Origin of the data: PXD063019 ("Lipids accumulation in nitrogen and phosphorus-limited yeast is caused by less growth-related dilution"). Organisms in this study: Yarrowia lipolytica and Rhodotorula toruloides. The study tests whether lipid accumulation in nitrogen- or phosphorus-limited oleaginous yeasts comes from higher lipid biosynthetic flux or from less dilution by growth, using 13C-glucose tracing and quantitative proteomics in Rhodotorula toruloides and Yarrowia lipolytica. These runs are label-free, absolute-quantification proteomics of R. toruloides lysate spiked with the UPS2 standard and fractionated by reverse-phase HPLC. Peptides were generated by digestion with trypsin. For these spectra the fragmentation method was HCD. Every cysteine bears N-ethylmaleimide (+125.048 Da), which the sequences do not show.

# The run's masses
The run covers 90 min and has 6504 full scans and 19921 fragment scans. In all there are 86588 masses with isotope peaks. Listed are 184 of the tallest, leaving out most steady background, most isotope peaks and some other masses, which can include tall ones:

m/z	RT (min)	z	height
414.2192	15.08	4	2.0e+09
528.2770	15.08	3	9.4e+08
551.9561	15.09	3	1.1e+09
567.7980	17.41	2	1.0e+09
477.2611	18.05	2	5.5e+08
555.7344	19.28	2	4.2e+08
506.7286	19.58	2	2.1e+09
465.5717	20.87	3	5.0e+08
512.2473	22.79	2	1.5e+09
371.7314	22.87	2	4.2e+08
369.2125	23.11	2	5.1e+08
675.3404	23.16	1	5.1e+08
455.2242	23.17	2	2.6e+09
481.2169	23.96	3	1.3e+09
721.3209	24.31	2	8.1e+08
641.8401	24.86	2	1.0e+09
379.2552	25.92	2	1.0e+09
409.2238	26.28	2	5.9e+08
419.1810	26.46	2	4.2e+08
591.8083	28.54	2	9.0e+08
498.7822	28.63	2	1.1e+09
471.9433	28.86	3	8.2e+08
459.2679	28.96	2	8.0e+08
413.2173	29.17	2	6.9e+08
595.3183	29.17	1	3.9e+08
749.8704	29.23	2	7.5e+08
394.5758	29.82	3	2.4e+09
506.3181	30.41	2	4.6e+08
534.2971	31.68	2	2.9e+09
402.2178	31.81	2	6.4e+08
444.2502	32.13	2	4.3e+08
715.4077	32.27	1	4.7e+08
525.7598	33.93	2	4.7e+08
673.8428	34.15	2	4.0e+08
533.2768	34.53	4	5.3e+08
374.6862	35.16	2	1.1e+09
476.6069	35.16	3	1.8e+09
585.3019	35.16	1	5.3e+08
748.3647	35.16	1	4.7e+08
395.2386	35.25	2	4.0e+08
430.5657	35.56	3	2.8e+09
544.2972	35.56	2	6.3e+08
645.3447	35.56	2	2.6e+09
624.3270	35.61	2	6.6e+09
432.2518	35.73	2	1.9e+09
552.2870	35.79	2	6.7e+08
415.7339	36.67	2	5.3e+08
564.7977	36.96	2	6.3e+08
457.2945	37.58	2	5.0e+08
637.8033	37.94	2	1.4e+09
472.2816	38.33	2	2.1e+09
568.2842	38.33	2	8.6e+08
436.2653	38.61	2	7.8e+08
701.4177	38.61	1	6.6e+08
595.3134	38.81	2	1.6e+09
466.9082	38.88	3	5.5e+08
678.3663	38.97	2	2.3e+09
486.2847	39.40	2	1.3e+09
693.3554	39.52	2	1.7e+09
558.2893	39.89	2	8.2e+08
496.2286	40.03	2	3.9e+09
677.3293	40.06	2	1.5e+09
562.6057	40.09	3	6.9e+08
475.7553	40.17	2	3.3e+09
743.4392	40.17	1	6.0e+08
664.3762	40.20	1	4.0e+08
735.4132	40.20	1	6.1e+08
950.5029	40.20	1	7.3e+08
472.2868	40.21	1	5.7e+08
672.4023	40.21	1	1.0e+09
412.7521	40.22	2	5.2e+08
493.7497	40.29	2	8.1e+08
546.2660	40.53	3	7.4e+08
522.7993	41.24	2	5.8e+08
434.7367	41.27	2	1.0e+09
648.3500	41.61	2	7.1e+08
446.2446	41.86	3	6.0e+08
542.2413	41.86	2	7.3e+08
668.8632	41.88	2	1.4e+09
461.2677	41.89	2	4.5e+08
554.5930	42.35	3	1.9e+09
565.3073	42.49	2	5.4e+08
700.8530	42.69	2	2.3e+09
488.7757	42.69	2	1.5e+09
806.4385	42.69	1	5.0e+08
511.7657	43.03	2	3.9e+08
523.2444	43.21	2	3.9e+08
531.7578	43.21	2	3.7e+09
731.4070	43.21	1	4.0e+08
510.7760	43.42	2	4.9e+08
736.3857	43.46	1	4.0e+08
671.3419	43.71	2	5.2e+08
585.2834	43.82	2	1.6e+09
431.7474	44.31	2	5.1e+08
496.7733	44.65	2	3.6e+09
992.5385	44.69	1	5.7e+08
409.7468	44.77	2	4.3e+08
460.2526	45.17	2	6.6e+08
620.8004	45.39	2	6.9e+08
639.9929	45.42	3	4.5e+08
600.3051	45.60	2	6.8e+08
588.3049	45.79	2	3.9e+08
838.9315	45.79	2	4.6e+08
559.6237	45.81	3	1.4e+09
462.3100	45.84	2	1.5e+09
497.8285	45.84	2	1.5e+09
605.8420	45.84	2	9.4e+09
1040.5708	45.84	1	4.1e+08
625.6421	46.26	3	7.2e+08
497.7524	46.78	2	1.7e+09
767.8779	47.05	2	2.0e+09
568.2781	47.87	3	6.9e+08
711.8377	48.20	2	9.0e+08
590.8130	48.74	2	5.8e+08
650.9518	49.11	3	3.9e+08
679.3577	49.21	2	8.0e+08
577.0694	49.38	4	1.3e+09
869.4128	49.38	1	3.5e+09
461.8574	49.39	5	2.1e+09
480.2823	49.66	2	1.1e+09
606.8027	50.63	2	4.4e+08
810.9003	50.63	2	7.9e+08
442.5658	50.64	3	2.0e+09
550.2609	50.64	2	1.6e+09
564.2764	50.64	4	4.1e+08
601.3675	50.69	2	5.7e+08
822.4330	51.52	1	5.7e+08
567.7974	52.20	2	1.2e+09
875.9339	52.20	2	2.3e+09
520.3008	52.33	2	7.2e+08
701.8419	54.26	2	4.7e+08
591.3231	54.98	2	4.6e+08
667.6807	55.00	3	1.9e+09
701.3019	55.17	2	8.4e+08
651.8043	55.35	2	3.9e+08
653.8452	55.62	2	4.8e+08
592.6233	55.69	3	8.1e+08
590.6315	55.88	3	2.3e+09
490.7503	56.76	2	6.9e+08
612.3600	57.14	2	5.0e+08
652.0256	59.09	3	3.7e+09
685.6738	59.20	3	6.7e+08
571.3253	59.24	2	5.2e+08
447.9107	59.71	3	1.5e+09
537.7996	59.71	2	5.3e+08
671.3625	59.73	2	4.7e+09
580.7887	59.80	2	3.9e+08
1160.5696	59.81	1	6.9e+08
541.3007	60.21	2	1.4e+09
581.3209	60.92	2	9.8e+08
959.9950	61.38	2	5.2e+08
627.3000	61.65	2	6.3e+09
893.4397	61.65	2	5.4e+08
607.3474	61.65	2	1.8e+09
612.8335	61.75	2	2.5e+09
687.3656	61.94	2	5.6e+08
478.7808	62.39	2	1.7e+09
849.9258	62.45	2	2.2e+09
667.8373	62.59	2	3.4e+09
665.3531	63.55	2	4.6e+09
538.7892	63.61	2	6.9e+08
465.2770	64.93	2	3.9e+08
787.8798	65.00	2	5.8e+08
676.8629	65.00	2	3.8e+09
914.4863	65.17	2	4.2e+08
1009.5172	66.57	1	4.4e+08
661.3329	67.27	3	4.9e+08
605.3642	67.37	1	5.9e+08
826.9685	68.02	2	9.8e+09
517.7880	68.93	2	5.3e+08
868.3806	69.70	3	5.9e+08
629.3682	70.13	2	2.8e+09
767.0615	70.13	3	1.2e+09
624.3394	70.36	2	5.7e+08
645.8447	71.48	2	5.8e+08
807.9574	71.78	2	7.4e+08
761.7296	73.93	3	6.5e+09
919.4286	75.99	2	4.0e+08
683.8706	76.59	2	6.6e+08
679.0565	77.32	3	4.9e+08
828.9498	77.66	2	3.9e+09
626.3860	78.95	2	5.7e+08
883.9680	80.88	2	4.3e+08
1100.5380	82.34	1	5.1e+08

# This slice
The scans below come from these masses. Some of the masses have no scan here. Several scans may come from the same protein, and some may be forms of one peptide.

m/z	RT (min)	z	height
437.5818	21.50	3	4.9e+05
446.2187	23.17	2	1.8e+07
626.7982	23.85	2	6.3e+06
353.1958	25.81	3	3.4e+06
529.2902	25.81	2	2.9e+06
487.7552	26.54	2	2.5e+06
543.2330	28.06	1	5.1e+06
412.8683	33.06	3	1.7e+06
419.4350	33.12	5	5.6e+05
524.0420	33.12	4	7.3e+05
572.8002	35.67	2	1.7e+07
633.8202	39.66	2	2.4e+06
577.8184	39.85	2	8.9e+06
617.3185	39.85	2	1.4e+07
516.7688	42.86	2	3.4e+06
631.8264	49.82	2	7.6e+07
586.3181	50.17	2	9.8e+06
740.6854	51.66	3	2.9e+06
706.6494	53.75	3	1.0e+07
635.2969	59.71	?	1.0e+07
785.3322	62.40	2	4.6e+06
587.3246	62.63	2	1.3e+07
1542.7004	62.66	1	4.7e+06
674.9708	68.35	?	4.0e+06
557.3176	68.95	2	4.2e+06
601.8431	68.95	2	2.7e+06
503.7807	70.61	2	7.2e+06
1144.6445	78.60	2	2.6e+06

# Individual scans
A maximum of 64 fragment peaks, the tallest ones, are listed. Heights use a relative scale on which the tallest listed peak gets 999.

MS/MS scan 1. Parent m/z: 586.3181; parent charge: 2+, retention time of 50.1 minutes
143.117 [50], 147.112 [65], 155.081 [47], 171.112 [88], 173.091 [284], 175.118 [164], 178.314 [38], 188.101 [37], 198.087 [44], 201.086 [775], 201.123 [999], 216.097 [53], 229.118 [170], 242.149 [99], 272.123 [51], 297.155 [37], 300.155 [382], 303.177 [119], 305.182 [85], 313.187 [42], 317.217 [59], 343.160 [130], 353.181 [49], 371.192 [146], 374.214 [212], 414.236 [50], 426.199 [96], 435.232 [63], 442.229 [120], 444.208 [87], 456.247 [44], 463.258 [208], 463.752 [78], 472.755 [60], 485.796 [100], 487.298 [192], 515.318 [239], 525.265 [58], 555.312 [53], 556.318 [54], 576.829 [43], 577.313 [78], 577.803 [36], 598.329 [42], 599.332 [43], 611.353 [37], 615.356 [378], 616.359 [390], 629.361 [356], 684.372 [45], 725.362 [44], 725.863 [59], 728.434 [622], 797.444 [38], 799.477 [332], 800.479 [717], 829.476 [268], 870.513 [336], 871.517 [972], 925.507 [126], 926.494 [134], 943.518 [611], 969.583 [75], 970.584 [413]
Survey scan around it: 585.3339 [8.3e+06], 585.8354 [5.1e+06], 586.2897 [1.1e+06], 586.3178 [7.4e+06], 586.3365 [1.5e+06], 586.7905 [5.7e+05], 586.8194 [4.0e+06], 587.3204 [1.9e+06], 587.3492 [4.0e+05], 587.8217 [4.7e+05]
Match: DINTVNPLGTK
P(correct): 99%
Source protein: ubiquitinyl hydrolase 1 (AAT19DRAFT_12059, A0A2T0AF48)
Peak annotations: 147.112 = y1; 305.182 = y3; 515.318 = y5; 629.361 = y6; 728.434 = y7; 829.476 = y8; 943.518 = y9; 229.118 = b2; 343.160 = b3; 444.208 = b4; 611.353 = y6-H2O; 925.507 = y9-H2O; 926.494 = y9-NH3; 463.258 = y9-H2O++; 463.752 = y9-NH3++; 426.199 = b4-H2O; 525.265 = b5-H2O; 201.123 = a2; 577.313 = precursor-H2O++; 577.803 = precursor-NH3++
Further peaks fit a co-eluting peptide: AEVAALQLAQR (2+, m/z 585.33): 175.118 = y1; 201.086 = b2; 300.155 = b3; 303.177 = y2; 371.192 = b4; 374.214 = y3; 442.229 = b5; 487.298 = y4; 555.312 = b6; 615.356 = y5; 799.477 = y7; 870.513 = y8; 969.583 = y9

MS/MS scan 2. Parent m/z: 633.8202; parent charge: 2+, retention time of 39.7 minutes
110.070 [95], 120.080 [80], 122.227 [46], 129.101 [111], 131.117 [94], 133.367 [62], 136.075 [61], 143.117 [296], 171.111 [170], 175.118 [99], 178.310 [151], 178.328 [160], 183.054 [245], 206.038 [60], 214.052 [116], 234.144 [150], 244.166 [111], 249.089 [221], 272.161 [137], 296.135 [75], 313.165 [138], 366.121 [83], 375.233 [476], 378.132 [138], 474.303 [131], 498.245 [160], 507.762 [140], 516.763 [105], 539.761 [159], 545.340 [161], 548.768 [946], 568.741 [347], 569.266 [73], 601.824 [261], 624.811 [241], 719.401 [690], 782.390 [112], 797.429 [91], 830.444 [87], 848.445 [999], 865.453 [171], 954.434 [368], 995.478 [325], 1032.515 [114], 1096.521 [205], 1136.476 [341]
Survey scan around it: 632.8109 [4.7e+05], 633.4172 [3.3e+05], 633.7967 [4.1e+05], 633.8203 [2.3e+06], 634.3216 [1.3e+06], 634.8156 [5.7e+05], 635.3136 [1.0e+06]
Match: GITM(ox)ESSAVSLR
P(correct): 99%
Source protein: Ribosome assembly protein 1 (AAT19DRAFT_8556, A0A2T0AHK1)
Peak annotations: 175.118 = y1; 375.233 = y3; 474.303 = y4; 545.340 = y5; 719.401 = y7; 848.445 = y8; 995.478 = y9; 498.245 = y9++; 1096.521 = y10; 548.768 = y10++; 171.111 = b2; 272.161 = b3; 830.444 = y8-H2O; 539.761 = y10-H2O++; 143.117 = a2; 244.166 = a3; 601.824 = precursor-CH4SO++; 624.811 = precursor-H2O++; 249.089 = internal-TM(ox); 378.132 = internal-TM(ox)E

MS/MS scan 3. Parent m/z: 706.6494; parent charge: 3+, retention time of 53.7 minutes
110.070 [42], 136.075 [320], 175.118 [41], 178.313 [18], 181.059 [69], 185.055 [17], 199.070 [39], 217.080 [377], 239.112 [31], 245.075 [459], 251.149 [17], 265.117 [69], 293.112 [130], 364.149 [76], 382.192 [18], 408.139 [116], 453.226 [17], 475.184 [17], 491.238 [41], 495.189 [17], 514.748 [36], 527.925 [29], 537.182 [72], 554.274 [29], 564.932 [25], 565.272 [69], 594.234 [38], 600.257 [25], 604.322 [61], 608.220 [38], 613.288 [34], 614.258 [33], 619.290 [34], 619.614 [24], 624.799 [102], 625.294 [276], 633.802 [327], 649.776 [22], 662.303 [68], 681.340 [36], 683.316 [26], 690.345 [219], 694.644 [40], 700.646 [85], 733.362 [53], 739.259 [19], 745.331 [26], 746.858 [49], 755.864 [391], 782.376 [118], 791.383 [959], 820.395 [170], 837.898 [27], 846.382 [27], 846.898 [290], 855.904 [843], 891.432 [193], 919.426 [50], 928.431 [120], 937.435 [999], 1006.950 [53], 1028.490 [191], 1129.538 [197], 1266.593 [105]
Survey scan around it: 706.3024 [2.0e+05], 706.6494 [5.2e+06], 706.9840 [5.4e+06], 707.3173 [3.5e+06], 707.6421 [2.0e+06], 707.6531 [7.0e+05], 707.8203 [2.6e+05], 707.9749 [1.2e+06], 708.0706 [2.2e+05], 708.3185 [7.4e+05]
Match: DEYEAMIHTHASELNAMR
P(correct): 99%
Source protein: WD40-repeat-containing domain protein (AAT19DRAFT_11894, A0A2S9ZVW7)
Peak annotations: 175.118 = y1; 491.238 = y4; 604.322 = y5; 733.362 = y6; 820.395 = y7; 891.432 = y8; 1028.490 = y9; 514.748 = y9++; 1129.538 = y10; 565.272 = y10++; 1266.593 = y11; 633.802 = y11++; 690.345 = y12++; 755.864 = y13++; 791.383 = y14++; 855.904 = y15++; 937.435 = y16++; 245.075 = b2; 408.139 = b3; 537.182 = b4; 608.220 = b5; 739.259 = b6; 614.258 = b10++; 649.776 = b11++; 624.799 = y11-H2O++; 625.294 = y11-NH3++; 681.340 = y12-H2O++; 746.858 = y13-H2O++; 782.376 = y14-H2O++; 846.898 = y15-H2O++; 928.431 = y16-H2O++; 217.080 = a2; 700.646 = precursor-H2O+++; 239.112 = internal-HT; 251.149 = internal-IH; 265.117 = internal-EY-CO; 293.112 = internal-EY; 364.149 = internal-YEA; 382.192 = internal-MIH; 453.226 = internal-AMIH; 495.189 = internal-YEAM; 110.070 = imm H; 136.075 = imm Y

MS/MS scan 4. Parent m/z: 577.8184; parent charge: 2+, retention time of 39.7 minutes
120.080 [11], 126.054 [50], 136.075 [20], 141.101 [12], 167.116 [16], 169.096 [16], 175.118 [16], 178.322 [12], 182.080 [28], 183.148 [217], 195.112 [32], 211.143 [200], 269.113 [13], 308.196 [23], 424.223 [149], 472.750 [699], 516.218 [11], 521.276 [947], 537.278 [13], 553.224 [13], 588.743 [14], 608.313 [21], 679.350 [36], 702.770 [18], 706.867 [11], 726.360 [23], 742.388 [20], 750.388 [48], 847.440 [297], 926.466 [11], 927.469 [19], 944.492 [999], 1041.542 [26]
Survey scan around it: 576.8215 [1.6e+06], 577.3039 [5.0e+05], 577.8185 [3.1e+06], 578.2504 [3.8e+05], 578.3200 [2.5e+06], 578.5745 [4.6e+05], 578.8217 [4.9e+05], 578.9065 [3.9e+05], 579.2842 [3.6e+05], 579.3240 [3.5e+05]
Match: IPPPAAAQSFR
P(correct): 99%
Source protein: Ribosome assembly protein 1 (AAT19DRAFT_8556, A0A2T0AHK1)
Peak annotations: 175.118 = y1; 537.278 = y4; 608.313 = y5; 679.350 = y6; 750.388 = y7; 847.440 = y8; 424.223 = y8++; 944.492 = y9; 472.750 = y9++; 1041.542 = y10; 521.276 = y10++; 211.143 = b2; 308.196 = b3; 927.469 = y9-NH3; 183.148 = a2; 141.101 = internal-PA-CO; 167.116 = internal-PP-CO; 169.096 = internal-PA; 195.112 = internal-PP; 120.080 = imm F

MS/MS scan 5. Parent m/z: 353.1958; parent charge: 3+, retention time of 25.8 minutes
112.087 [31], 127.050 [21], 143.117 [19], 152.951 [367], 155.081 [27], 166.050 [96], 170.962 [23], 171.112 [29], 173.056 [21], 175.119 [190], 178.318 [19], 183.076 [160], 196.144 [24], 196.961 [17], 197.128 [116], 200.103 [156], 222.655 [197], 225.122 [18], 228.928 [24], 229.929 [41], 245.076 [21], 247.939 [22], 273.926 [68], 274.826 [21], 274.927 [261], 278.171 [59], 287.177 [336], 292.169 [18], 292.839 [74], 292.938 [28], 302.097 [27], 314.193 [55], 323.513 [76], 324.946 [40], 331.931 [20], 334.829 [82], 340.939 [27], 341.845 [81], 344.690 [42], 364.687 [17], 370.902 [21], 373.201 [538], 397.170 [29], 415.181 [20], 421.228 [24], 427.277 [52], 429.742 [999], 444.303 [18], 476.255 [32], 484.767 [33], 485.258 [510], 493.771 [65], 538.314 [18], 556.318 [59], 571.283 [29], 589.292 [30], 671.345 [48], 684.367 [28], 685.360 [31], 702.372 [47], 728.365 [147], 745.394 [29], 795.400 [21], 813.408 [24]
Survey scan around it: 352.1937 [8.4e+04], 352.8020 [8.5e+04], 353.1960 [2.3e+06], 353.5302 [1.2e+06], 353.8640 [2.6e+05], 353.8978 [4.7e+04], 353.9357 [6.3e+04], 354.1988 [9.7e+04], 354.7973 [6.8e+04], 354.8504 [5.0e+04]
Match: AQLGDEIRR
P(correct): 99%
Source protein: Ribulose-phosphate 3-epimerase (FGENESH: predicted gene_8.496, A0A0K3CK46)
Peak annotations: 175.119 = y1; 444.303 = y3; 222.655 = y3++; 287.177 = y4++; 344.690 = y5++; 745.394 = y6; 373.201 = y6++; 429.742 = y7++; 493.771 = y8++; 200.103 = b2; 314.193 = y2-NH3; 427.277 = y3-NH3; 556.318 = y4-NH3; 278.171 = y4-H2O++; 671.345 = y5-NH3; 728.365 = y6-NH3; 364.687 = y6-NH3++; 421.228 = y7-NH3++; 484.767 = y8-H2O++; 485.258 = y8-NH3++; 183.076 = b2-NH3; 143.117 = internal-LG-CO; 171.112 = internal-LG; 173.056 = internal-GD; 245.076 = internal-DE; 302.097 = internal-GDE; 415.181 = internal-LGDE; 112.087 = imm R-NH3

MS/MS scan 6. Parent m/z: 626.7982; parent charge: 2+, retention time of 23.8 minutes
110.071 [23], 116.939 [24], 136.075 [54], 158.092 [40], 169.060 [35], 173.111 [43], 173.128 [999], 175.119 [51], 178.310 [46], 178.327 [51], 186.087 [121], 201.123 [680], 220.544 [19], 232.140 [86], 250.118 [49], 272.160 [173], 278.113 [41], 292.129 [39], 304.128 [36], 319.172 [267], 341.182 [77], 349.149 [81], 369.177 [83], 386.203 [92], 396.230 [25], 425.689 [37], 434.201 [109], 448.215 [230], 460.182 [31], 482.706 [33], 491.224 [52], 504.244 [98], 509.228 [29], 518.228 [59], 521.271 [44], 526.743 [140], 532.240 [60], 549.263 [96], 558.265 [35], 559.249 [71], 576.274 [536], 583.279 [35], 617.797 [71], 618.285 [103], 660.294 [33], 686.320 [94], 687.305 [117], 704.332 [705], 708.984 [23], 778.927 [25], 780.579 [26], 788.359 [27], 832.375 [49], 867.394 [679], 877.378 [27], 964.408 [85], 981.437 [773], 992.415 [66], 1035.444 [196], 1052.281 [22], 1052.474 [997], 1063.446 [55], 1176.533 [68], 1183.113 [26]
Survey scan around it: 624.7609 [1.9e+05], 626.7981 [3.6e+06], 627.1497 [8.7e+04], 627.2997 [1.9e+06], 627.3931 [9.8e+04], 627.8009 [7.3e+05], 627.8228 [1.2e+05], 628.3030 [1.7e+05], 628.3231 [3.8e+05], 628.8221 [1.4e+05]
Match: SLANYQQESGR
P(correct): 99%
Source protein: ATP-dependent DNA helicase (FGENESH: predicted gene_1.102, A0A0K3CAR9)
Peak annotations: 175.119 = y1; 232.140 = y2; 319.172 = y3; 448.215 = y4; 576.274 = y5; 704.332 = y6; 867.394 = y7; 434.201 = y7++; 981.437 = y8; 491.224 = y8++; 1052.474 = y9; 526.743 = y9++; 583.279 = y10++; 201.123 = b2; 272.160 = b3; 386.203 = b4; 549.263 = b5; 158.092 = y1-NH3; 558.265 = y5-H2O; 559.249 = y5-NH3; 686.320 = y6-H2O; 687.305 = y6-NH3; 425.689 = y7-NH3++; 964.408 = y8-NH3; 482.706 = y8-NH3++; 1035.444 = y9-NH3; 518.228 = y9-NH3++; 369.177 = b4-NH3; 532.240 = b5-NH3; 660.294 = b6-NH3; 788.359 = b7-NH3; 173.128 = a2; 521.271 = a5; 617.797 = precursor-H2O++; 618.285 = precursor-NH3++; 186.087 = internal-AN; 250.118 = internal-NY-CO; 278.113 = internal-NY; 292.129 = internal-YQ; 349.149 = internal-ANY; 136.075 = imm Y

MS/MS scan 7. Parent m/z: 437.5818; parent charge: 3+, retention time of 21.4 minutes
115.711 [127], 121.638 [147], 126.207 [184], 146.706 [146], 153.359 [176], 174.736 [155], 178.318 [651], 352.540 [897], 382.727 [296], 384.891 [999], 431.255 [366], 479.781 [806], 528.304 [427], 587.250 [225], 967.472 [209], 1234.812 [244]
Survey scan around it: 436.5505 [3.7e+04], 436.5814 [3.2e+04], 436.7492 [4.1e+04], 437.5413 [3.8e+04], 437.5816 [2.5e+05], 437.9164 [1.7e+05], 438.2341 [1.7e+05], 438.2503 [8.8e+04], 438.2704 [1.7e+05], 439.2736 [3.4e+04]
Match: SAPPPPPPAPARR
P(correct): 90%
Source protein: mRNA-capping enzyme subunit beta (FGENESH: predicted gene_15.21, A0A0K3CMJ2)
Peak annotations: 382.727 = y7++; 431.255 = y8++; 479.781 = y9++; 528.304 = y10++; 352.540 = y10+++; 384.891 = y11+++

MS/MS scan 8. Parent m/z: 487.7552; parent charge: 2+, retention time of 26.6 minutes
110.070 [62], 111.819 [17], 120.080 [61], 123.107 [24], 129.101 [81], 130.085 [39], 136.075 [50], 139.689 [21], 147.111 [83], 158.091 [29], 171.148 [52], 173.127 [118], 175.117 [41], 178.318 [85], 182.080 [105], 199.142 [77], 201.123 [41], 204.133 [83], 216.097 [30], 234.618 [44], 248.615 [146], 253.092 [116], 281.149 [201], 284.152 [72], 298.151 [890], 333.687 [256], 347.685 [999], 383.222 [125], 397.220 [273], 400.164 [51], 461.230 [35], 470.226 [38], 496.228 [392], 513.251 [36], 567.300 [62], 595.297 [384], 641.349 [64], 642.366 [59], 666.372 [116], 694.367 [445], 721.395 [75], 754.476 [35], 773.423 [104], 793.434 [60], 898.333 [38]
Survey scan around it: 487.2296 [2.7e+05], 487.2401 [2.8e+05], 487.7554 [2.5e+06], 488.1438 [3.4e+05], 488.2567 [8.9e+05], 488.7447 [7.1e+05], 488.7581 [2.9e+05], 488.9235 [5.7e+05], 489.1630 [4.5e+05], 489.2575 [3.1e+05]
Match: RDSHVVVY
P(correct): 90%
Source protein: BY PROTMAP: gi|647397094|emb|CDR39862.1| RHTO0S04e11056g1_1 [Rhodosporidium toruloides] (FGENESH: predicted gene_8.448, A0A0K3CJA5)
Peak annotations: 182.080 = y1; 281.149 = y2; 496.228 = b4; 248.615 = b4++; 595.297 = b5; 298.151 = b5++; 694.367 = b6; 347.685 = b6++; 793.434 = b7; 397.220 = b7++; 567.300 = a5; 666.372 = a6; 171.148 = internal-VV-CO; 199.142 = internal-VV; 110.070 = imm H; 136.075 = imm Y

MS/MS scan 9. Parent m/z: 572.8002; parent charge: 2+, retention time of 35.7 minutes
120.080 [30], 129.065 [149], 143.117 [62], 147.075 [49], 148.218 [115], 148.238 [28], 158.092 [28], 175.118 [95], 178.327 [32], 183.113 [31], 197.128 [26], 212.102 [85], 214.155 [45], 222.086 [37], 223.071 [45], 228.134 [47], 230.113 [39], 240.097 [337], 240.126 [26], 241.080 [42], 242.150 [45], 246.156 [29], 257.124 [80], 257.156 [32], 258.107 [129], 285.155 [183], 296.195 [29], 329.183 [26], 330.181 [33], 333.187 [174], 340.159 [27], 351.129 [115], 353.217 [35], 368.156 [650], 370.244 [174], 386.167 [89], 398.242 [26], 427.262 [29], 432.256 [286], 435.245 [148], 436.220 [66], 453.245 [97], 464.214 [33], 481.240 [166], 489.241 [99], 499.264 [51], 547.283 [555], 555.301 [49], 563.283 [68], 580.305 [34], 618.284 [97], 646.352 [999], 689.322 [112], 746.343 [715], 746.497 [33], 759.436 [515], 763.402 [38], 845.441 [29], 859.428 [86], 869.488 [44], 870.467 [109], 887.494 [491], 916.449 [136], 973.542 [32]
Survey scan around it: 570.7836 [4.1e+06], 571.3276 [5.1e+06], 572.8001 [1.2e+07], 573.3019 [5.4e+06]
Match: EQQIVDVSAR
P(correct): 99%
Source protein: Cell wall surface anchor family protein (FGENESH: predicted gene_14.66, A0A0K3CQ97)
Peak annotations: 175.118 = y1; 246.156 = y2; 333.187 = y3; 432.256 = y4; 547.283 = y5; 646.352 = y6; 759.436 = y7; 887.494 = y8; 258.107 = b2; 386.167 = b3; 158.092 = y1-NH3; 869.488 = y8-H2O; 870.467 = y8-NH3; 435.245 = y8-H2O++; 240.097 = b2-H2O; 241.080 = b2-NH3; 368.156 = b3-H2O; 481.240 = b4-H2O; 580.305 = b5-H2O; 230.113 = a2; 214.155 = internal-QI-CO; 242.150 = internal-QI; 257.124 = internal-QQ

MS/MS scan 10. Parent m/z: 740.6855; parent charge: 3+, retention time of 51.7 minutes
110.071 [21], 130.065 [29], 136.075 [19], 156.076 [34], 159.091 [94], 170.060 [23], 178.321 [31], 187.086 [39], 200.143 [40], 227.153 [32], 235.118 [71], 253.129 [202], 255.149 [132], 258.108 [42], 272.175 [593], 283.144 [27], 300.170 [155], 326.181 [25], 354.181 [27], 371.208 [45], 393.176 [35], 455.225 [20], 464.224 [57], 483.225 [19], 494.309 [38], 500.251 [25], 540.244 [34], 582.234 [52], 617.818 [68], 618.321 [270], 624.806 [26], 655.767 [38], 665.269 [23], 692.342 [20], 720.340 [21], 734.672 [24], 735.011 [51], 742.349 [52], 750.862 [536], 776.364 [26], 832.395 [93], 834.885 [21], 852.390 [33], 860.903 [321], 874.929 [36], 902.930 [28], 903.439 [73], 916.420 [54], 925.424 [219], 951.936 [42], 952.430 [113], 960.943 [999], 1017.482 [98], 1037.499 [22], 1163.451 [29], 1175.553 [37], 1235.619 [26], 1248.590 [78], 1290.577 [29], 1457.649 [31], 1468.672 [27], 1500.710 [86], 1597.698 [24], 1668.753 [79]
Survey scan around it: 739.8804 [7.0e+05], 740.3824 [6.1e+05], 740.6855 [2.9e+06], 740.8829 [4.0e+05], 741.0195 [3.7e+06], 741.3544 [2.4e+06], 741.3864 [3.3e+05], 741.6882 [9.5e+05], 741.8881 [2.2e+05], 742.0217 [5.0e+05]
Match: WIAEGYPIDENRPTNPNPH
P(correct): 99%
Source protein: BY PROTMAP: gi|647397094|emb|CDR39862.1| RHTO0S04e11056g1_1 [Rhodosporidium toruloides] (FGENESH: predicted gene_8.448, A0A0K3CJA5)
Peak annotations: 156.076 = y1; 253.129 = y2; 464.224 = y4; 776.364 = y7; 1175.553 = y10; 1290.577 = y11; 1500.710 = y13; 750.862 = y13++; 832.395 = y14++; 860.903 = y15++; 925.424 = y16++; 960.943 = y17++; 1017.482 = y18++; 300.170 = b2; 371.208 = b3; 500.251 = b4; 720.340 = b6; 235.118 = y2-H2O; 742.349 = y13-NH3++; 852.390 = y15-NH3++; 916.420 = y16-H2O++; 951.936 = y17-H2O++; 952.430 = y17-NH3++; 272.175 = a2; 692.342 = a6; 735.011 = precursor-NH3+++; 258.108 = internal-AEG; 110.071 = imm H; 136.075 = imm Y; 159.091 = imm W

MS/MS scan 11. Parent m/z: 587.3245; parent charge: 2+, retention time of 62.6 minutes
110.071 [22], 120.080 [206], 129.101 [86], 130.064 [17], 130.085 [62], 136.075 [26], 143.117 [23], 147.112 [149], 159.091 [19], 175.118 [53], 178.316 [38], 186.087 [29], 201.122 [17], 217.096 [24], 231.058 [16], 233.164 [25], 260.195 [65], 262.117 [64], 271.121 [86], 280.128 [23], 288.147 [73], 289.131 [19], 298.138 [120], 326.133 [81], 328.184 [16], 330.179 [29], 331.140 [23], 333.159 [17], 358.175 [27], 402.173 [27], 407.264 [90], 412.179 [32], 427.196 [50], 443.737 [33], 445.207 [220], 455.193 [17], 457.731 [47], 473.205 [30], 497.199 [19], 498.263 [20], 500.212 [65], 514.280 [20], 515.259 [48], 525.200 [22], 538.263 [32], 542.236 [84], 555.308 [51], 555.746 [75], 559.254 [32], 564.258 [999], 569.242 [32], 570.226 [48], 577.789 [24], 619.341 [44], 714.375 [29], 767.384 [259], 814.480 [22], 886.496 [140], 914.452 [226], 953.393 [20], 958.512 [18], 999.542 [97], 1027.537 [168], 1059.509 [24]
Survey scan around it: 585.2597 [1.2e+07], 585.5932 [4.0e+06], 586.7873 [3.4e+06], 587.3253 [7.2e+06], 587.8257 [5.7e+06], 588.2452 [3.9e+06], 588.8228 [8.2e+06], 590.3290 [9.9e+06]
Match: MRPGLPDFLK
P(correct): 75%
Source protein: RNA polymerase II subunit A C-terminal domain phosphatase (AAT19DRAFT_14250, A0A2T0AB46), if the peptide is right
Peak annotations: 147.112 = y1; 260.195 = y2; 407.264 = y3; 619.341 = y5; 886.496 = y8; 288.147 = b2; 555.308 = b5; 767.384 = b7; 914.452 = b8; 457.731 = b8++; 1027.537 = b9; 514.280 = b9++; 129.101 = y1-H2O; 130.085 = y1-NH3; 271.121 = b2-NH3; 999.542 = a9; 120.080 = imm F

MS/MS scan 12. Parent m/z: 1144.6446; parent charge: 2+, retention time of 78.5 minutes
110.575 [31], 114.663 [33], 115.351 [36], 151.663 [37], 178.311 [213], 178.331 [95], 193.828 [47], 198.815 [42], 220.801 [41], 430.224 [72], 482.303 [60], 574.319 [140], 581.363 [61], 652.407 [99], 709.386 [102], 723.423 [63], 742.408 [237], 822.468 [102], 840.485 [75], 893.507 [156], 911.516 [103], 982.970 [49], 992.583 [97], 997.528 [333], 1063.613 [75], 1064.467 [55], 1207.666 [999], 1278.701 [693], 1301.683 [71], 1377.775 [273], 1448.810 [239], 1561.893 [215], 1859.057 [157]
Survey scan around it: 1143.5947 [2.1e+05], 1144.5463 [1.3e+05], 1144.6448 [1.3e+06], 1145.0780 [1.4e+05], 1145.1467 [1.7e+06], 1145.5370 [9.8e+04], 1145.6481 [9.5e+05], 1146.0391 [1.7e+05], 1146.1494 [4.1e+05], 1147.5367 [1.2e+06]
Match: ASTVAPTVLAVAPLPSAPAPSSVGK
P(correct): 90%
Source protein: Cell wall surface anchor family protein (FGENESH: predicted gene_14.66, A0A0K3CQ97)
Peak annotations: 574.319 = y6; 742.408 = y8; 997.528 = y11; 1207.666 = y13; 1278.701 = y14; 1377.775 = y15; 1448.810 = y16; 1561.893 = y17; 1859.057 = y20; 430.224 = b5; 840.485 = b9; 911.516 = b10; 709.386 = b8-H2O; 822.468 = b9-H2O; 893.507 = b10-H2O; 992.583 = b11-H2O; 1063.613 = b12-H2O; 581.363 = internal-PTVLAV

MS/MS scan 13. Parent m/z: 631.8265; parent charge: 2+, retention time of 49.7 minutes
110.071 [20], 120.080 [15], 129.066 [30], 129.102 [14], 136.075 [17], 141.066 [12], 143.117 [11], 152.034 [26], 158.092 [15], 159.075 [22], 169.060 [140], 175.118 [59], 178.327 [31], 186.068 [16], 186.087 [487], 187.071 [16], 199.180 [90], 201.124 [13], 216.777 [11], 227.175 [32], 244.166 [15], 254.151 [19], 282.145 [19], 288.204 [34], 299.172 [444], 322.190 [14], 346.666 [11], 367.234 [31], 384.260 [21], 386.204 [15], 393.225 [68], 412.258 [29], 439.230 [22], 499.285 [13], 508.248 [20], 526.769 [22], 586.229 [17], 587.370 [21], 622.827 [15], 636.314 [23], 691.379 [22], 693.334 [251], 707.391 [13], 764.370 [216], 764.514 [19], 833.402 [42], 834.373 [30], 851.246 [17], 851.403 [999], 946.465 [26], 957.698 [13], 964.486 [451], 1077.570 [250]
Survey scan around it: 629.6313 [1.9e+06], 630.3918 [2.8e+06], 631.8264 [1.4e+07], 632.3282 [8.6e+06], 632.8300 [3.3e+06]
Match: GQLISAGQDAFR
P(correct): 99%
Source protein: Ribosome assembly protein 1 (AAT19DRAFT_8556, A0A2T0AHK1)
Peak annotations: 175.118 = y1; 322.190 = y2; 393.225 = y3; 508.248 = y4; 636.314 = y5; 693.334 = y6; 764.370 = y7; 851.403 = y8; 964.486 = y9; 1077.570 = y10; 186.087 = b2; 299.172 = b3; 412.258 = b4; 499.285 = b5; 833.402 = y8-H2O; 834.373 = y8-NH3; 946.465 = y9-H2O; 169.060 = b2-NH3; 282.145 = b3-NH3; 158.092 = a2; 384.260 = a4; 622.827 = precursor-H2O++; 129.066 = internal-AG; 141.066 = internal-SA-H2O; 159.075 = internal-SA; 187.071 = internal-DA; 199.180 = internal-LI-CO; 201.124 = internal-IS; 227.175 = internal-LI; 120.080 = imm F

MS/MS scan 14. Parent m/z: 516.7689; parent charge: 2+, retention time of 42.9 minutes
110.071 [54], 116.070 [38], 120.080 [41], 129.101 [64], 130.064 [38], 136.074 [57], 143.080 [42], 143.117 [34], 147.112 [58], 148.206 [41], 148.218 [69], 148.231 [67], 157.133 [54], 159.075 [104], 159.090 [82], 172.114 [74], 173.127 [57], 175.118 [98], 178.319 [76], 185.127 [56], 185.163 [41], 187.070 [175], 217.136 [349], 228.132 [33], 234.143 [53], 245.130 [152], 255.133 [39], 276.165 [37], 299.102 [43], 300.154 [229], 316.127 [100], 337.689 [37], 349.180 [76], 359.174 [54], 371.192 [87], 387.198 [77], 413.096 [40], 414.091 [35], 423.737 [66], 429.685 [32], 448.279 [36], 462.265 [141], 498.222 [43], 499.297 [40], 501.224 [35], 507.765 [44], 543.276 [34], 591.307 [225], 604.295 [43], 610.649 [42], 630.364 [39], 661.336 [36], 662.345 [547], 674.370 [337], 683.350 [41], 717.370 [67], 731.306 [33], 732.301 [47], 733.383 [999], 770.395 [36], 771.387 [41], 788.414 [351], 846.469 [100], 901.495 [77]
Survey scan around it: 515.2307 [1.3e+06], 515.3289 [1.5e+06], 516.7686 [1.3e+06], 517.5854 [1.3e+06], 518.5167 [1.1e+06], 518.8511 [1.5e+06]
Match: DAIAAELSSR
P(correct): 99%
Source protein: Cell wall surface anchor family protein (FGENESH: predicted gene_14.66, A0A0K3CQ97)
Peak annotations: 175.118 = y1; 349.180 = y3; 462.265 = y4; 591.307 = y5; 662.345 = y6; 733.383 = y7; 846.469 = y8; 423.737 = y8++; 187.070 = b2; 300.154 = b3; 371.192 = b4; 771.387 = b8; 159.075 = a2; 507.765 = precursor-H2O++; 143.080 = internal-AA; 157.133 = internal-AI-CO; 185.127 = internal-AI

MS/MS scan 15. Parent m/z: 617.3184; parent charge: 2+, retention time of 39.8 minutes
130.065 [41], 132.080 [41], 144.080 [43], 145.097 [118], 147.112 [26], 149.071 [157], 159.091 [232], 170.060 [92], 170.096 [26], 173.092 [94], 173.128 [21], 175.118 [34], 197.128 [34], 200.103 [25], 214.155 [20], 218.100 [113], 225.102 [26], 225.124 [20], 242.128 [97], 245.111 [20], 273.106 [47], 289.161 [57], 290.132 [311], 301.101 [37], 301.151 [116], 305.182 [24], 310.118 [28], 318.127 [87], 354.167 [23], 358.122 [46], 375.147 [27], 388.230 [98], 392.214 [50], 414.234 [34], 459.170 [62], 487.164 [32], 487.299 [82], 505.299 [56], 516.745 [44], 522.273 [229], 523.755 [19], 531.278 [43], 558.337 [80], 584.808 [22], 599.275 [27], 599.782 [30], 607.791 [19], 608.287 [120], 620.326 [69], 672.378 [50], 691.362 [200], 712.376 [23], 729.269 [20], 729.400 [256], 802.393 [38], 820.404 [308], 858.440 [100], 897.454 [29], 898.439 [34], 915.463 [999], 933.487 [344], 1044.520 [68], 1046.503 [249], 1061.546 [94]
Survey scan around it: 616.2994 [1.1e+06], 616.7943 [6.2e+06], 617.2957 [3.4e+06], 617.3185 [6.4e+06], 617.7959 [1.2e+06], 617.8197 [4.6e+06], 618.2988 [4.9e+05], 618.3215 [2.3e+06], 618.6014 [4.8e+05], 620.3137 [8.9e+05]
Match: TAQLEADLSSAK
P(correct): 99%
Source protein: Cell wall surface anchor family protein (FGENESH: predicted gene_14.66, A0A0K3CQ97)
Peak annotations: 147.112 = y1; 305.182 = y3; 392.214 = y4; 505.299 = y5; 620.326 = y6; 691.362 = y7; 820.404 = y8; 933.487 = y9; 1061.546 = y10; 531.278 = y10++; 173.092 = b2; 301.151 = b3; 414.234 = b4; 802.393 = y8-H2O; 1044.520 = y10-NH3; 522.273 = y10-H2O++; 145.097 = a2; 200.103 = internal-AQ

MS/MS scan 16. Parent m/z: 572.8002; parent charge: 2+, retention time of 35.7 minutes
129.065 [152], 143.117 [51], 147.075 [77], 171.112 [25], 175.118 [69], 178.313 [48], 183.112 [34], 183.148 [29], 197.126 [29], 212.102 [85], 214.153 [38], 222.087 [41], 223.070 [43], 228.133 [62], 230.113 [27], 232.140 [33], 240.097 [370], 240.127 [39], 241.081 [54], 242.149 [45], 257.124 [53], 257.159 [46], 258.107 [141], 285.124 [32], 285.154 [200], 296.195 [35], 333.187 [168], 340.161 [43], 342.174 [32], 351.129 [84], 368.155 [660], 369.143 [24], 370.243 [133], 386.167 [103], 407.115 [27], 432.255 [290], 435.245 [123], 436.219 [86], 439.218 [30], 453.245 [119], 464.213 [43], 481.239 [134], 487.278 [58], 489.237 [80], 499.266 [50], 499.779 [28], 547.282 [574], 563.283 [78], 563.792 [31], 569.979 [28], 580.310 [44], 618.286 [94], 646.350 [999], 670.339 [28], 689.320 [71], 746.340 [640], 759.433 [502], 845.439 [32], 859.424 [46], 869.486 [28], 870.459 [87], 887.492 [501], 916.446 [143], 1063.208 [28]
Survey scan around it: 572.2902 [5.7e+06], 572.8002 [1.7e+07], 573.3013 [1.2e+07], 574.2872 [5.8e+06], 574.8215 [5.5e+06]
Same precursor as scan 9 and at about the same time. The peaks in common include scan 9's b3, y1, y3, y4, y5, y6, y7 and y8.
Match: EQQIVDVSAR
P(correct): 99%
Source protein: Cell wall surface anchor family protein (FGENESH: predicted gene_14.66, A0A0K3CQ97)
Peak annotations: 175.118 = y1; 333.187 = y3; 432.255 = y4; 547.282 = y5; 646.350 = y6; 759.433 = y7; 887.492 = y8; 258.107 = b2; 386.167 = b3; 869.486 = y8-H2O; 870.459 = y8-NH3; 435.245 = y8-H2O++; 240.097 = b2-H2O; 241.081 = b2-NH3; 368.155 = b3-H2O; 369.143 = b3-NH3; 481.239 = b4-H2O; 580.310 = b5-H2O; 230.113 = a2; 563.792 = precursor-H2O++; 214.153 = internal-QI-CO; 242.149 = internal-QI; 257.124 = internal-QQ

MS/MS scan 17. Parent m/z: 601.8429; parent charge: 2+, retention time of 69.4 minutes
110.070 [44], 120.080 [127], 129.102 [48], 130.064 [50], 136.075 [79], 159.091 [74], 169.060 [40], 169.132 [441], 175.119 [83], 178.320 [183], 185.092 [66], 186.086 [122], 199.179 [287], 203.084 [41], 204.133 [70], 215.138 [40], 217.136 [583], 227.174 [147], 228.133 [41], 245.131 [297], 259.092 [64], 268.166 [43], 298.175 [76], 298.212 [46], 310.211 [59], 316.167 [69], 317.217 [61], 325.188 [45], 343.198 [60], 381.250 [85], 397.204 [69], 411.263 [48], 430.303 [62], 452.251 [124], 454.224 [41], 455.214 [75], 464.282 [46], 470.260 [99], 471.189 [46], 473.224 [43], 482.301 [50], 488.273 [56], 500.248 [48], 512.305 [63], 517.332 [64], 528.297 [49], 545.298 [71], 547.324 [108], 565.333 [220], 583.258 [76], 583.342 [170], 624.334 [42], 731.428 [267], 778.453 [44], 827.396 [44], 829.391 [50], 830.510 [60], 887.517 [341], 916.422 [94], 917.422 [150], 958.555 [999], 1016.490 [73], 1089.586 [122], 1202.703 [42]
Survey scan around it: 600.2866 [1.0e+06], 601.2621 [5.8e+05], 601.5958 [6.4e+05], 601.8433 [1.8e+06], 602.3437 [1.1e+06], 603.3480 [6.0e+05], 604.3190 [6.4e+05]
Match: LMAGVDVSLIGK
P(correct): 99%
Source protein: MoaB/Mog domain-containing protein (FGENESH: predicted gene_8.350, A0A0K3CFY6)
Peak annotations: 204.133 = y2; 317.217 = y3; 430.303 = y4; 517.332 = y5; 731.428 = y7; 887.517 = y9; 958.555 = y10; 1089.586 = y11; 545.298 = y11++; 245.131 = b2; 316.167 = b3; 129.102 = y1-H2O; 217.136 = a2; 199.179 = internal-LI-CO; 203.084 = internal-MA; 227.174 = internal-LI; 228.133 = internal-AGV

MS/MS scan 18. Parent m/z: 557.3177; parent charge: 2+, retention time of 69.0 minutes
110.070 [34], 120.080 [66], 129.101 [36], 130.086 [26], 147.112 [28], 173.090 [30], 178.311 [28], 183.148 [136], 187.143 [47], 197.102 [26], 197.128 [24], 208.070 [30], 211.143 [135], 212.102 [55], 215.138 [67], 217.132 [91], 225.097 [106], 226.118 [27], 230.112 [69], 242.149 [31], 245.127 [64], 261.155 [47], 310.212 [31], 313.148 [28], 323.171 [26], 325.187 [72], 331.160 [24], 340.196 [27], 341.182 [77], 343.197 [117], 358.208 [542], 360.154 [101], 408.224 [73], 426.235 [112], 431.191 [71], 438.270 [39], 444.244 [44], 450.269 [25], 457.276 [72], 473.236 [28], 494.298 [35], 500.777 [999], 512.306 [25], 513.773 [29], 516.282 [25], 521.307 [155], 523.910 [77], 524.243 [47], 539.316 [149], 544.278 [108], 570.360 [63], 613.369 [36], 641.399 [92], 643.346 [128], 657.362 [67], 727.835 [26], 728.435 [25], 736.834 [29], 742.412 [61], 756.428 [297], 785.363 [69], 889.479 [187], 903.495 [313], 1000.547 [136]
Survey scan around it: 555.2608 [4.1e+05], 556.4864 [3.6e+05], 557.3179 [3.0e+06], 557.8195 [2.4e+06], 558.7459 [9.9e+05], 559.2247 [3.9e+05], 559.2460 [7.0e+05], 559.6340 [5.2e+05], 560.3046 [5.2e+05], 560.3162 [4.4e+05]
Match: LPFDALVPNK
P(correct): 99%
Source protein: Protection of telomeres protein 1 ssDNA-binding domain-containing protein (FGENESH: predicted gene_15.47, A0A0K3CR14)
Peak annotations: 147.112 = y1; 261.155 = y2; 457.276 = y4; 570.360 = y5; 641.399 = y6; 903.495 = y8; 1000.547 = y9; 500.777 = y9++; 211.143 = b2; 358.208 = b3; 473.236 = b4; 544.278 = b5; 657.362 = b6; 756.428 = b7; 129.101 = y1-H2O; 130.086 = y1-NH3; 341.182 = y3-NH3; 340.196 = b3-H2O; 183.148 = a2; 516.282 = a5; 728.435 = a7; 197.128 = internal-VP; 212.102 = internal-PN; 217.132 = internal-PF-CO; 245.127 = internal-PF; 310.212 = internal-LVP; 360.154 = internal-PFD; 431.191 = internal-PFDA; 643.346 = internal-PFDALV; 120.080 = imm F

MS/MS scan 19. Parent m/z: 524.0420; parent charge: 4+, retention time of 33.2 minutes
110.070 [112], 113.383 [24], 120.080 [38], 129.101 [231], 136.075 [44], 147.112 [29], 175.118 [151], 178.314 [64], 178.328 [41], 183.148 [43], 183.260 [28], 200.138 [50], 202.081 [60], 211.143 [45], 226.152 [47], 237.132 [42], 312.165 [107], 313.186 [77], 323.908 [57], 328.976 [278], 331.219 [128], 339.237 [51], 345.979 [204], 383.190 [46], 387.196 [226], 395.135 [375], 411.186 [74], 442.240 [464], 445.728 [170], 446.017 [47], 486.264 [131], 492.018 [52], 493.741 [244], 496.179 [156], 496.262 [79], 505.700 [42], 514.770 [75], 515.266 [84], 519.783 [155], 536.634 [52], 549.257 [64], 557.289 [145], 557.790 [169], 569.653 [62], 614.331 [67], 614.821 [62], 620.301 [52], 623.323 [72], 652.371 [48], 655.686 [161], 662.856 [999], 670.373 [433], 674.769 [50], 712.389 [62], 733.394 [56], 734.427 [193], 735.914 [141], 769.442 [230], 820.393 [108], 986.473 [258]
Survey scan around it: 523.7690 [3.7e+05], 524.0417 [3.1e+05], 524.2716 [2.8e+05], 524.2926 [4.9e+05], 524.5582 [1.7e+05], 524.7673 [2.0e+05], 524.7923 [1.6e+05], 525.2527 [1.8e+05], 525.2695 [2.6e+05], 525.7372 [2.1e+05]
Match: KPTETLVPLKPEHHVPDR
P(correct): 99%
Source protein: Cell wall surface anchor family protein (FGENESH: predicted gene_14.66, A0A0K3CQ97)
Peak annotations: 175.118 = y1; 387.196 = y3; 486.264 = y4; 623.323 = y5; 312.165 = y5++; 986.473 = y8; 493.741 = y8++; 557.790 = y9++; 614.331 = y10++; 662.856 = y11++; 442.240 = y11+++; 712.389 = y12++; 655.686 = y17+++; 492.018 = y17++++; 226.152 = b2; 557.289 = b5; 670.373 = b6; 769.442 = b7; 735.914 = b13++; 536.634 = b14+++; 569.653 = b15+++; 519.783 = precursor-NH3++++; 183.148 = internal-PL-CO; 211.143 = internal-PL; 237.132 = internal-HV; 339.237 = internal-PLK; 110.070 = imm H

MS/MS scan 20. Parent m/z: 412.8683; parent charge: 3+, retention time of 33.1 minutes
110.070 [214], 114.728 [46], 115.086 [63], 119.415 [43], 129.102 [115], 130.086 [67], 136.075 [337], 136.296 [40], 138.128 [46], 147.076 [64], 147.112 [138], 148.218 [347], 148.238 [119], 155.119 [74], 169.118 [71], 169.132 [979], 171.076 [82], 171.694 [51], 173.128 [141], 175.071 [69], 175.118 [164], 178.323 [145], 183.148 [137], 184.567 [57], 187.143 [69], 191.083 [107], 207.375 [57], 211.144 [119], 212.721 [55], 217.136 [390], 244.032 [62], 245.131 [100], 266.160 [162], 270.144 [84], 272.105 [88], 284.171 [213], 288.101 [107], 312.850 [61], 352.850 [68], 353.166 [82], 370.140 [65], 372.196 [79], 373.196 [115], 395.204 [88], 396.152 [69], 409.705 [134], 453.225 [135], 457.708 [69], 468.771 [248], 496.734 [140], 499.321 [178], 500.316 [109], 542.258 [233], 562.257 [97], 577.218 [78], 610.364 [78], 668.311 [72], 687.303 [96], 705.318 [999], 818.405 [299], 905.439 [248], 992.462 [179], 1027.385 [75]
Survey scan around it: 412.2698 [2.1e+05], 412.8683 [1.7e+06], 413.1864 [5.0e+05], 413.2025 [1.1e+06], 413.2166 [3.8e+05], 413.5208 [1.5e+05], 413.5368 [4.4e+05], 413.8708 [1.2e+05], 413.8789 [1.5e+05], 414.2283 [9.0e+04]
Match: LMSSIYEEHK
P(correct): 99%
Source protein: Autophagy-related protein (AAT19DRAFT_13543, A0A2T0ABV1)
Peak annotations: 147.112 = y1; 284.171 = y2; 542.258 = y4; 705.318 = y5; 353.166 = y5++; 818.405 = y6; 409.705 = y6++; 905.439 = y7; 453.225 = y7++; 992.462 = y8; 496.734 = y8++; 562.257 = y9++; 245.131 = b2; 129.102 = y1-H2O; 130.086 = y1-NH3; 266.160 = y2-H2O; 395.204 = y3-H2O; 687.303 = y5-H2O; 217.136 = a2; 147.076 = internal-SS-CO; 175.071 = internal-SS; 396.152 = internal-EEH; 110.070 = imm H; 136.075 = imm Y

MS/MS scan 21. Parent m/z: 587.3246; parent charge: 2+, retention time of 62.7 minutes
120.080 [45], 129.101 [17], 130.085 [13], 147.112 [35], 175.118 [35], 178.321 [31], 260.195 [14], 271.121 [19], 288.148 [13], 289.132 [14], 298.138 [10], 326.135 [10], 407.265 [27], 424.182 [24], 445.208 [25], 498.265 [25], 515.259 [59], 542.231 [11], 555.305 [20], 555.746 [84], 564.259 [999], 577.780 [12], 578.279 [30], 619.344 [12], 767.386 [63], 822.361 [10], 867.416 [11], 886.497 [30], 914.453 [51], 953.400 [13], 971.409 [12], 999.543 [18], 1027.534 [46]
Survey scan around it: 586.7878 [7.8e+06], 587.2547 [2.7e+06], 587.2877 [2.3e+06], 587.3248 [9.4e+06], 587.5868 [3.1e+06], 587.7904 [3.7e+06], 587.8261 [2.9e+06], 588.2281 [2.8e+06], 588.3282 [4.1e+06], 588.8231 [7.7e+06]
Match: MRPGLPDFLK
P(correct): 90%
Source protein: RNA polymerase II subunit A C-terminal domain phosphatase (AAT19DRAFT_14250, A0A2T0AB46)
Peak annotations: 147.112 = y1; 260.195 = y2; 407.265 = y3; 619.344 = y5; 886.497 = y8; 288.148 = b2; 555.305 = b5; 767.386 = b7; 914.453 = b8; 1027.534 = b9; 129.101 = y1-H2O; 130.085 = y1-NH3; 271.121 = b2-NH3; 999.543 = a9; 120.080 = imm F

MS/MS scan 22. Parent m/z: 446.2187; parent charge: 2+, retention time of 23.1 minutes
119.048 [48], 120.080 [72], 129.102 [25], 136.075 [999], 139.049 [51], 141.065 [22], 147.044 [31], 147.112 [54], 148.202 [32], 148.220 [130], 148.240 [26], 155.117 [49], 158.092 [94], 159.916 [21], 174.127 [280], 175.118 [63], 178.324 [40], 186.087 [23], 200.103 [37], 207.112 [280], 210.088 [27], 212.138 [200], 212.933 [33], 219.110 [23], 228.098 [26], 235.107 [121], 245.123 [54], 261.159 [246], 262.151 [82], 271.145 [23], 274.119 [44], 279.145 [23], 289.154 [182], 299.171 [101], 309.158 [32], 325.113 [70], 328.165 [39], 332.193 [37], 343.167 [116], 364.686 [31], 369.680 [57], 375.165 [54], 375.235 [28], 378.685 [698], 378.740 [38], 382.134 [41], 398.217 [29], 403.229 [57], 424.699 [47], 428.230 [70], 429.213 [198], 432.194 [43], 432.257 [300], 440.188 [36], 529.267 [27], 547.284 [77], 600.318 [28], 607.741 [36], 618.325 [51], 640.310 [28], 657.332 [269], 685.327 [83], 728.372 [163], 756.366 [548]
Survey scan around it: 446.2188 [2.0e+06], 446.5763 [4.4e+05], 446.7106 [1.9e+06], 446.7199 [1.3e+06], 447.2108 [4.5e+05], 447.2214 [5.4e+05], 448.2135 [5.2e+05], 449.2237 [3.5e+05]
Match: unknown

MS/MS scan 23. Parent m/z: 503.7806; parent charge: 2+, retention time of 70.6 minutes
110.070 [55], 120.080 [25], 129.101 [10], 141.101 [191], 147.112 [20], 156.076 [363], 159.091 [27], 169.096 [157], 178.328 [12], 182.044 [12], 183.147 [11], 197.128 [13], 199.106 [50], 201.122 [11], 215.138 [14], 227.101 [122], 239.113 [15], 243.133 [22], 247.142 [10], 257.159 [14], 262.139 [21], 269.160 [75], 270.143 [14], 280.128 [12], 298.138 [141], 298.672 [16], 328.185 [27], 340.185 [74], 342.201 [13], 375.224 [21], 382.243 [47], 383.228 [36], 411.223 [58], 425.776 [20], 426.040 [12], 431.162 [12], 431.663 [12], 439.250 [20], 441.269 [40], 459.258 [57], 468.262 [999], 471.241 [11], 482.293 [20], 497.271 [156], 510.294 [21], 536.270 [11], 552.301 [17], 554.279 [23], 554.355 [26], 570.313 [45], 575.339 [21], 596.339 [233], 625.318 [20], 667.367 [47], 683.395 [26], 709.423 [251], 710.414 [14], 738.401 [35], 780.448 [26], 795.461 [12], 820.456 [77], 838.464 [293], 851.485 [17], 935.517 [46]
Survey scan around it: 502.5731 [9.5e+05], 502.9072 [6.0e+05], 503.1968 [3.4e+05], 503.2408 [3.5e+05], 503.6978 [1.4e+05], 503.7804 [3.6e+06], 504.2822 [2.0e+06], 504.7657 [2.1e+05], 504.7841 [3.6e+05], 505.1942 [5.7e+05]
Match: APELVDLIH
P(correct): 99%
Source protein: Ribulose-phosphate 3-epimerase (FGENESH: predicted gene_8.496, A0A0K3CK46)
Peak annotations: 156.076 = y1; 269.160 = y2; 382.243 = y3; 497.271 = y4; 596.339 = y5; 298.672 = y5++; 709.423 = y6; 838.464 = y7; 935.517 = y8; 468.262 = y8++; 169.096 = b2; 298.138 = b3; 411.223 = b4; 510.294 = b5; 625.318 = b6; 738.401 = b7; 851.485 = b8; 820.456 = y7-H2O; 459.258 = y8-H2O++; 280.128 = b3-H2O; 141.101 = a2; 270.143 = a3; 383.228 = a4; 482.293 = a5; 199.106 = internal-PE-CO; 215.138 = internal-EL-CO; 227.101 = internal-PE; 243.133 = internal-EL; 328.185 = internal-LVD; 340.185 = internal-PEL; 342.201 = internal-ELV; 439.250 = internal-PELV; 441.269 = internal-LVDL; 554.279 = internal-PELVD; 667.367 = internal-PELVDL; 110.070 = imm H

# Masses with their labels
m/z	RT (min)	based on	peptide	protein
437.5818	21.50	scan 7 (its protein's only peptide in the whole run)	SAPPPPPPAPARR	mRNA-capping enzyme subunit beta (A0A0K3CMJ2) (rests on one peptide)
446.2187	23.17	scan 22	unknown	-
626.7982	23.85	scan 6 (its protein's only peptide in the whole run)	SLANYQQESGR	ATP-dependent DNA helicase (A0A0K3CAR9) (rests on one peptide)
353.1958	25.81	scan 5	AQLGDEIRR	Ribulose-phosphate 3-epimerase (A0A0K3CK46)
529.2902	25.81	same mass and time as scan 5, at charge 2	AQLGDEIRR	Ribulose-phosphate 3-epimerase (A0A0K3CK46)
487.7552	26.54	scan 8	RDSHVVVY	BY PROTMAP: gi|647397094|emb|CDR39862.1| RHTO0S04e11056g1_1 [Rhodosporidium toruloides] (A0A0K3CJA5)
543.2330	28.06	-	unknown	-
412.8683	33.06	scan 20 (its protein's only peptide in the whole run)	LMSSIYEEHK	Autophagy-related protein (A0A2T0ABV1) (rests on one peptide)
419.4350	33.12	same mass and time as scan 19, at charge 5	KPTETLVPLKPEHHVPDR	Cell wall surface anchor family protein (A0A0K3CQ97)
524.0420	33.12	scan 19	KPTETLVPLKPEHHVPDR	Cell wall surface anchor family protein (A0A0K3CQ97)
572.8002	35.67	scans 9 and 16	EQQIVDVSAR	Cell wall surface anchor family protein (A0A0K3CQ97)
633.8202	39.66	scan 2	GITM(ox)ESSAVSLR	Ribosome assembly protein 1 (A0A2T0AHK1)
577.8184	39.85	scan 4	IPPPAAAQSFR	Ribosome assembly protein 1 (A0A2T0AHK1)
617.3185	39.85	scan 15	TAQLEADLSSAK	Cell wall surface anchor family protein (A0A0K3CQ97)
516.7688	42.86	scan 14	DAIAAELSSR	Cell wall surface anchor family protein (A0A0K3CQ97)
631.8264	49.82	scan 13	GQLISAGQDAFR	Ribosome assembly protein 1 (A0A2T0AHK1)
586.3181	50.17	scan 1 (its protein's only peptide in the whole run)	DINTVNPLGTK	ubiquitinyl hydrolase 1 (A0A2T0AF48) (rests on one peptide)
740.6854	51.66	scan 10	WIAEGYPIDENRPTNPNPH	BY PROTMAP: gi|647397094|emb|CDR39862.1| RHTO0S04e11056g1_1 [Rhodosporidium toruloides] (A0A0K3CJA5)
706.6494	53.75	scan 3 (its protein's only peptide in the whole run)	DEYEAMIHTHASELNAMR	WD40-repeat-containing domain protein (A0A2S9ZVW7) (rests on one peptide)
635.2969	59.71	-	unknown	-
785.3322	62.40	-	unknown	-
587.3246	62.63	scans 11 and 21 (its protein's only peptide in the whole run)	MRPGLPDFLK	RNA polymerase II subunit A C-terminal domain phosphatase (A0A2T0AB46) (rests on one peptide)
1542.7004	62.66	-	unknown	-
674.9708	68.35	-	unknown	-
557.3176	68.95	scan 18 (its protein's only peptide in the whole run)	LPFDALVPNK	Protection of telomeres protein 1 ssDNA-binding domain-containing protein (A0A0K3CR14) (rests on one peptide)
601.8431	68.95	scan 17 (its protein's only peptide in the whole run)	LMAGVDVSLIGK	MoaB/Mog domain-containing protein (A0A0K3CFY6) (rests on one peptide)
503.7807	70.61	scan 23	APELVDLIH	Ribulose-phosphate 3-epimerase (A0A0K3CK46)
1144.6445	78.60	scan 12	ASTVAPTVLAVAPLPSAPAPSSVGK	Cell wall surface anchor family protein (A0A0K3CQ97)

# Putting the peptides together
- Scans 2, 4 and 13: 3 peptides of Ribosome assembly protein 1 (AAT19DRAFT_8556, A0A2T0AHK1). These scans cover residues 61-72, 381-391 and 974-985 of its 1134 residues.
- Scans 5 and 23: 2 peptides of Ribulose-phosphate 3-epimerase (FGENESH: predicted gene_8.496, A0A0K3CK46). These scans cover residues 20-28 and 106-114 of its 239 residues.
- Scans 8 and 10: 2 peptides of BY PROTMAP: gi|647397094|emb|CDR39862.1| RHTO0S04e11056g1_1 [Rhodosporidium toruloides] (FGENESH: predicted gene_8.448, A0A0K3CJA5). These scans cover residues 115-122 and 155-173 of its 368 residues.
- Scans 9, 12, 14, 15, 16 and 19: 5 peptides of Cell wall surface anchor family protein (FGENESH: predicted gene_14.66, A0A0K3CQ97). These scans cover residues 261-272, 600-609, 638-647, 1853-1877 and 1927-1944 of its 1981 residues.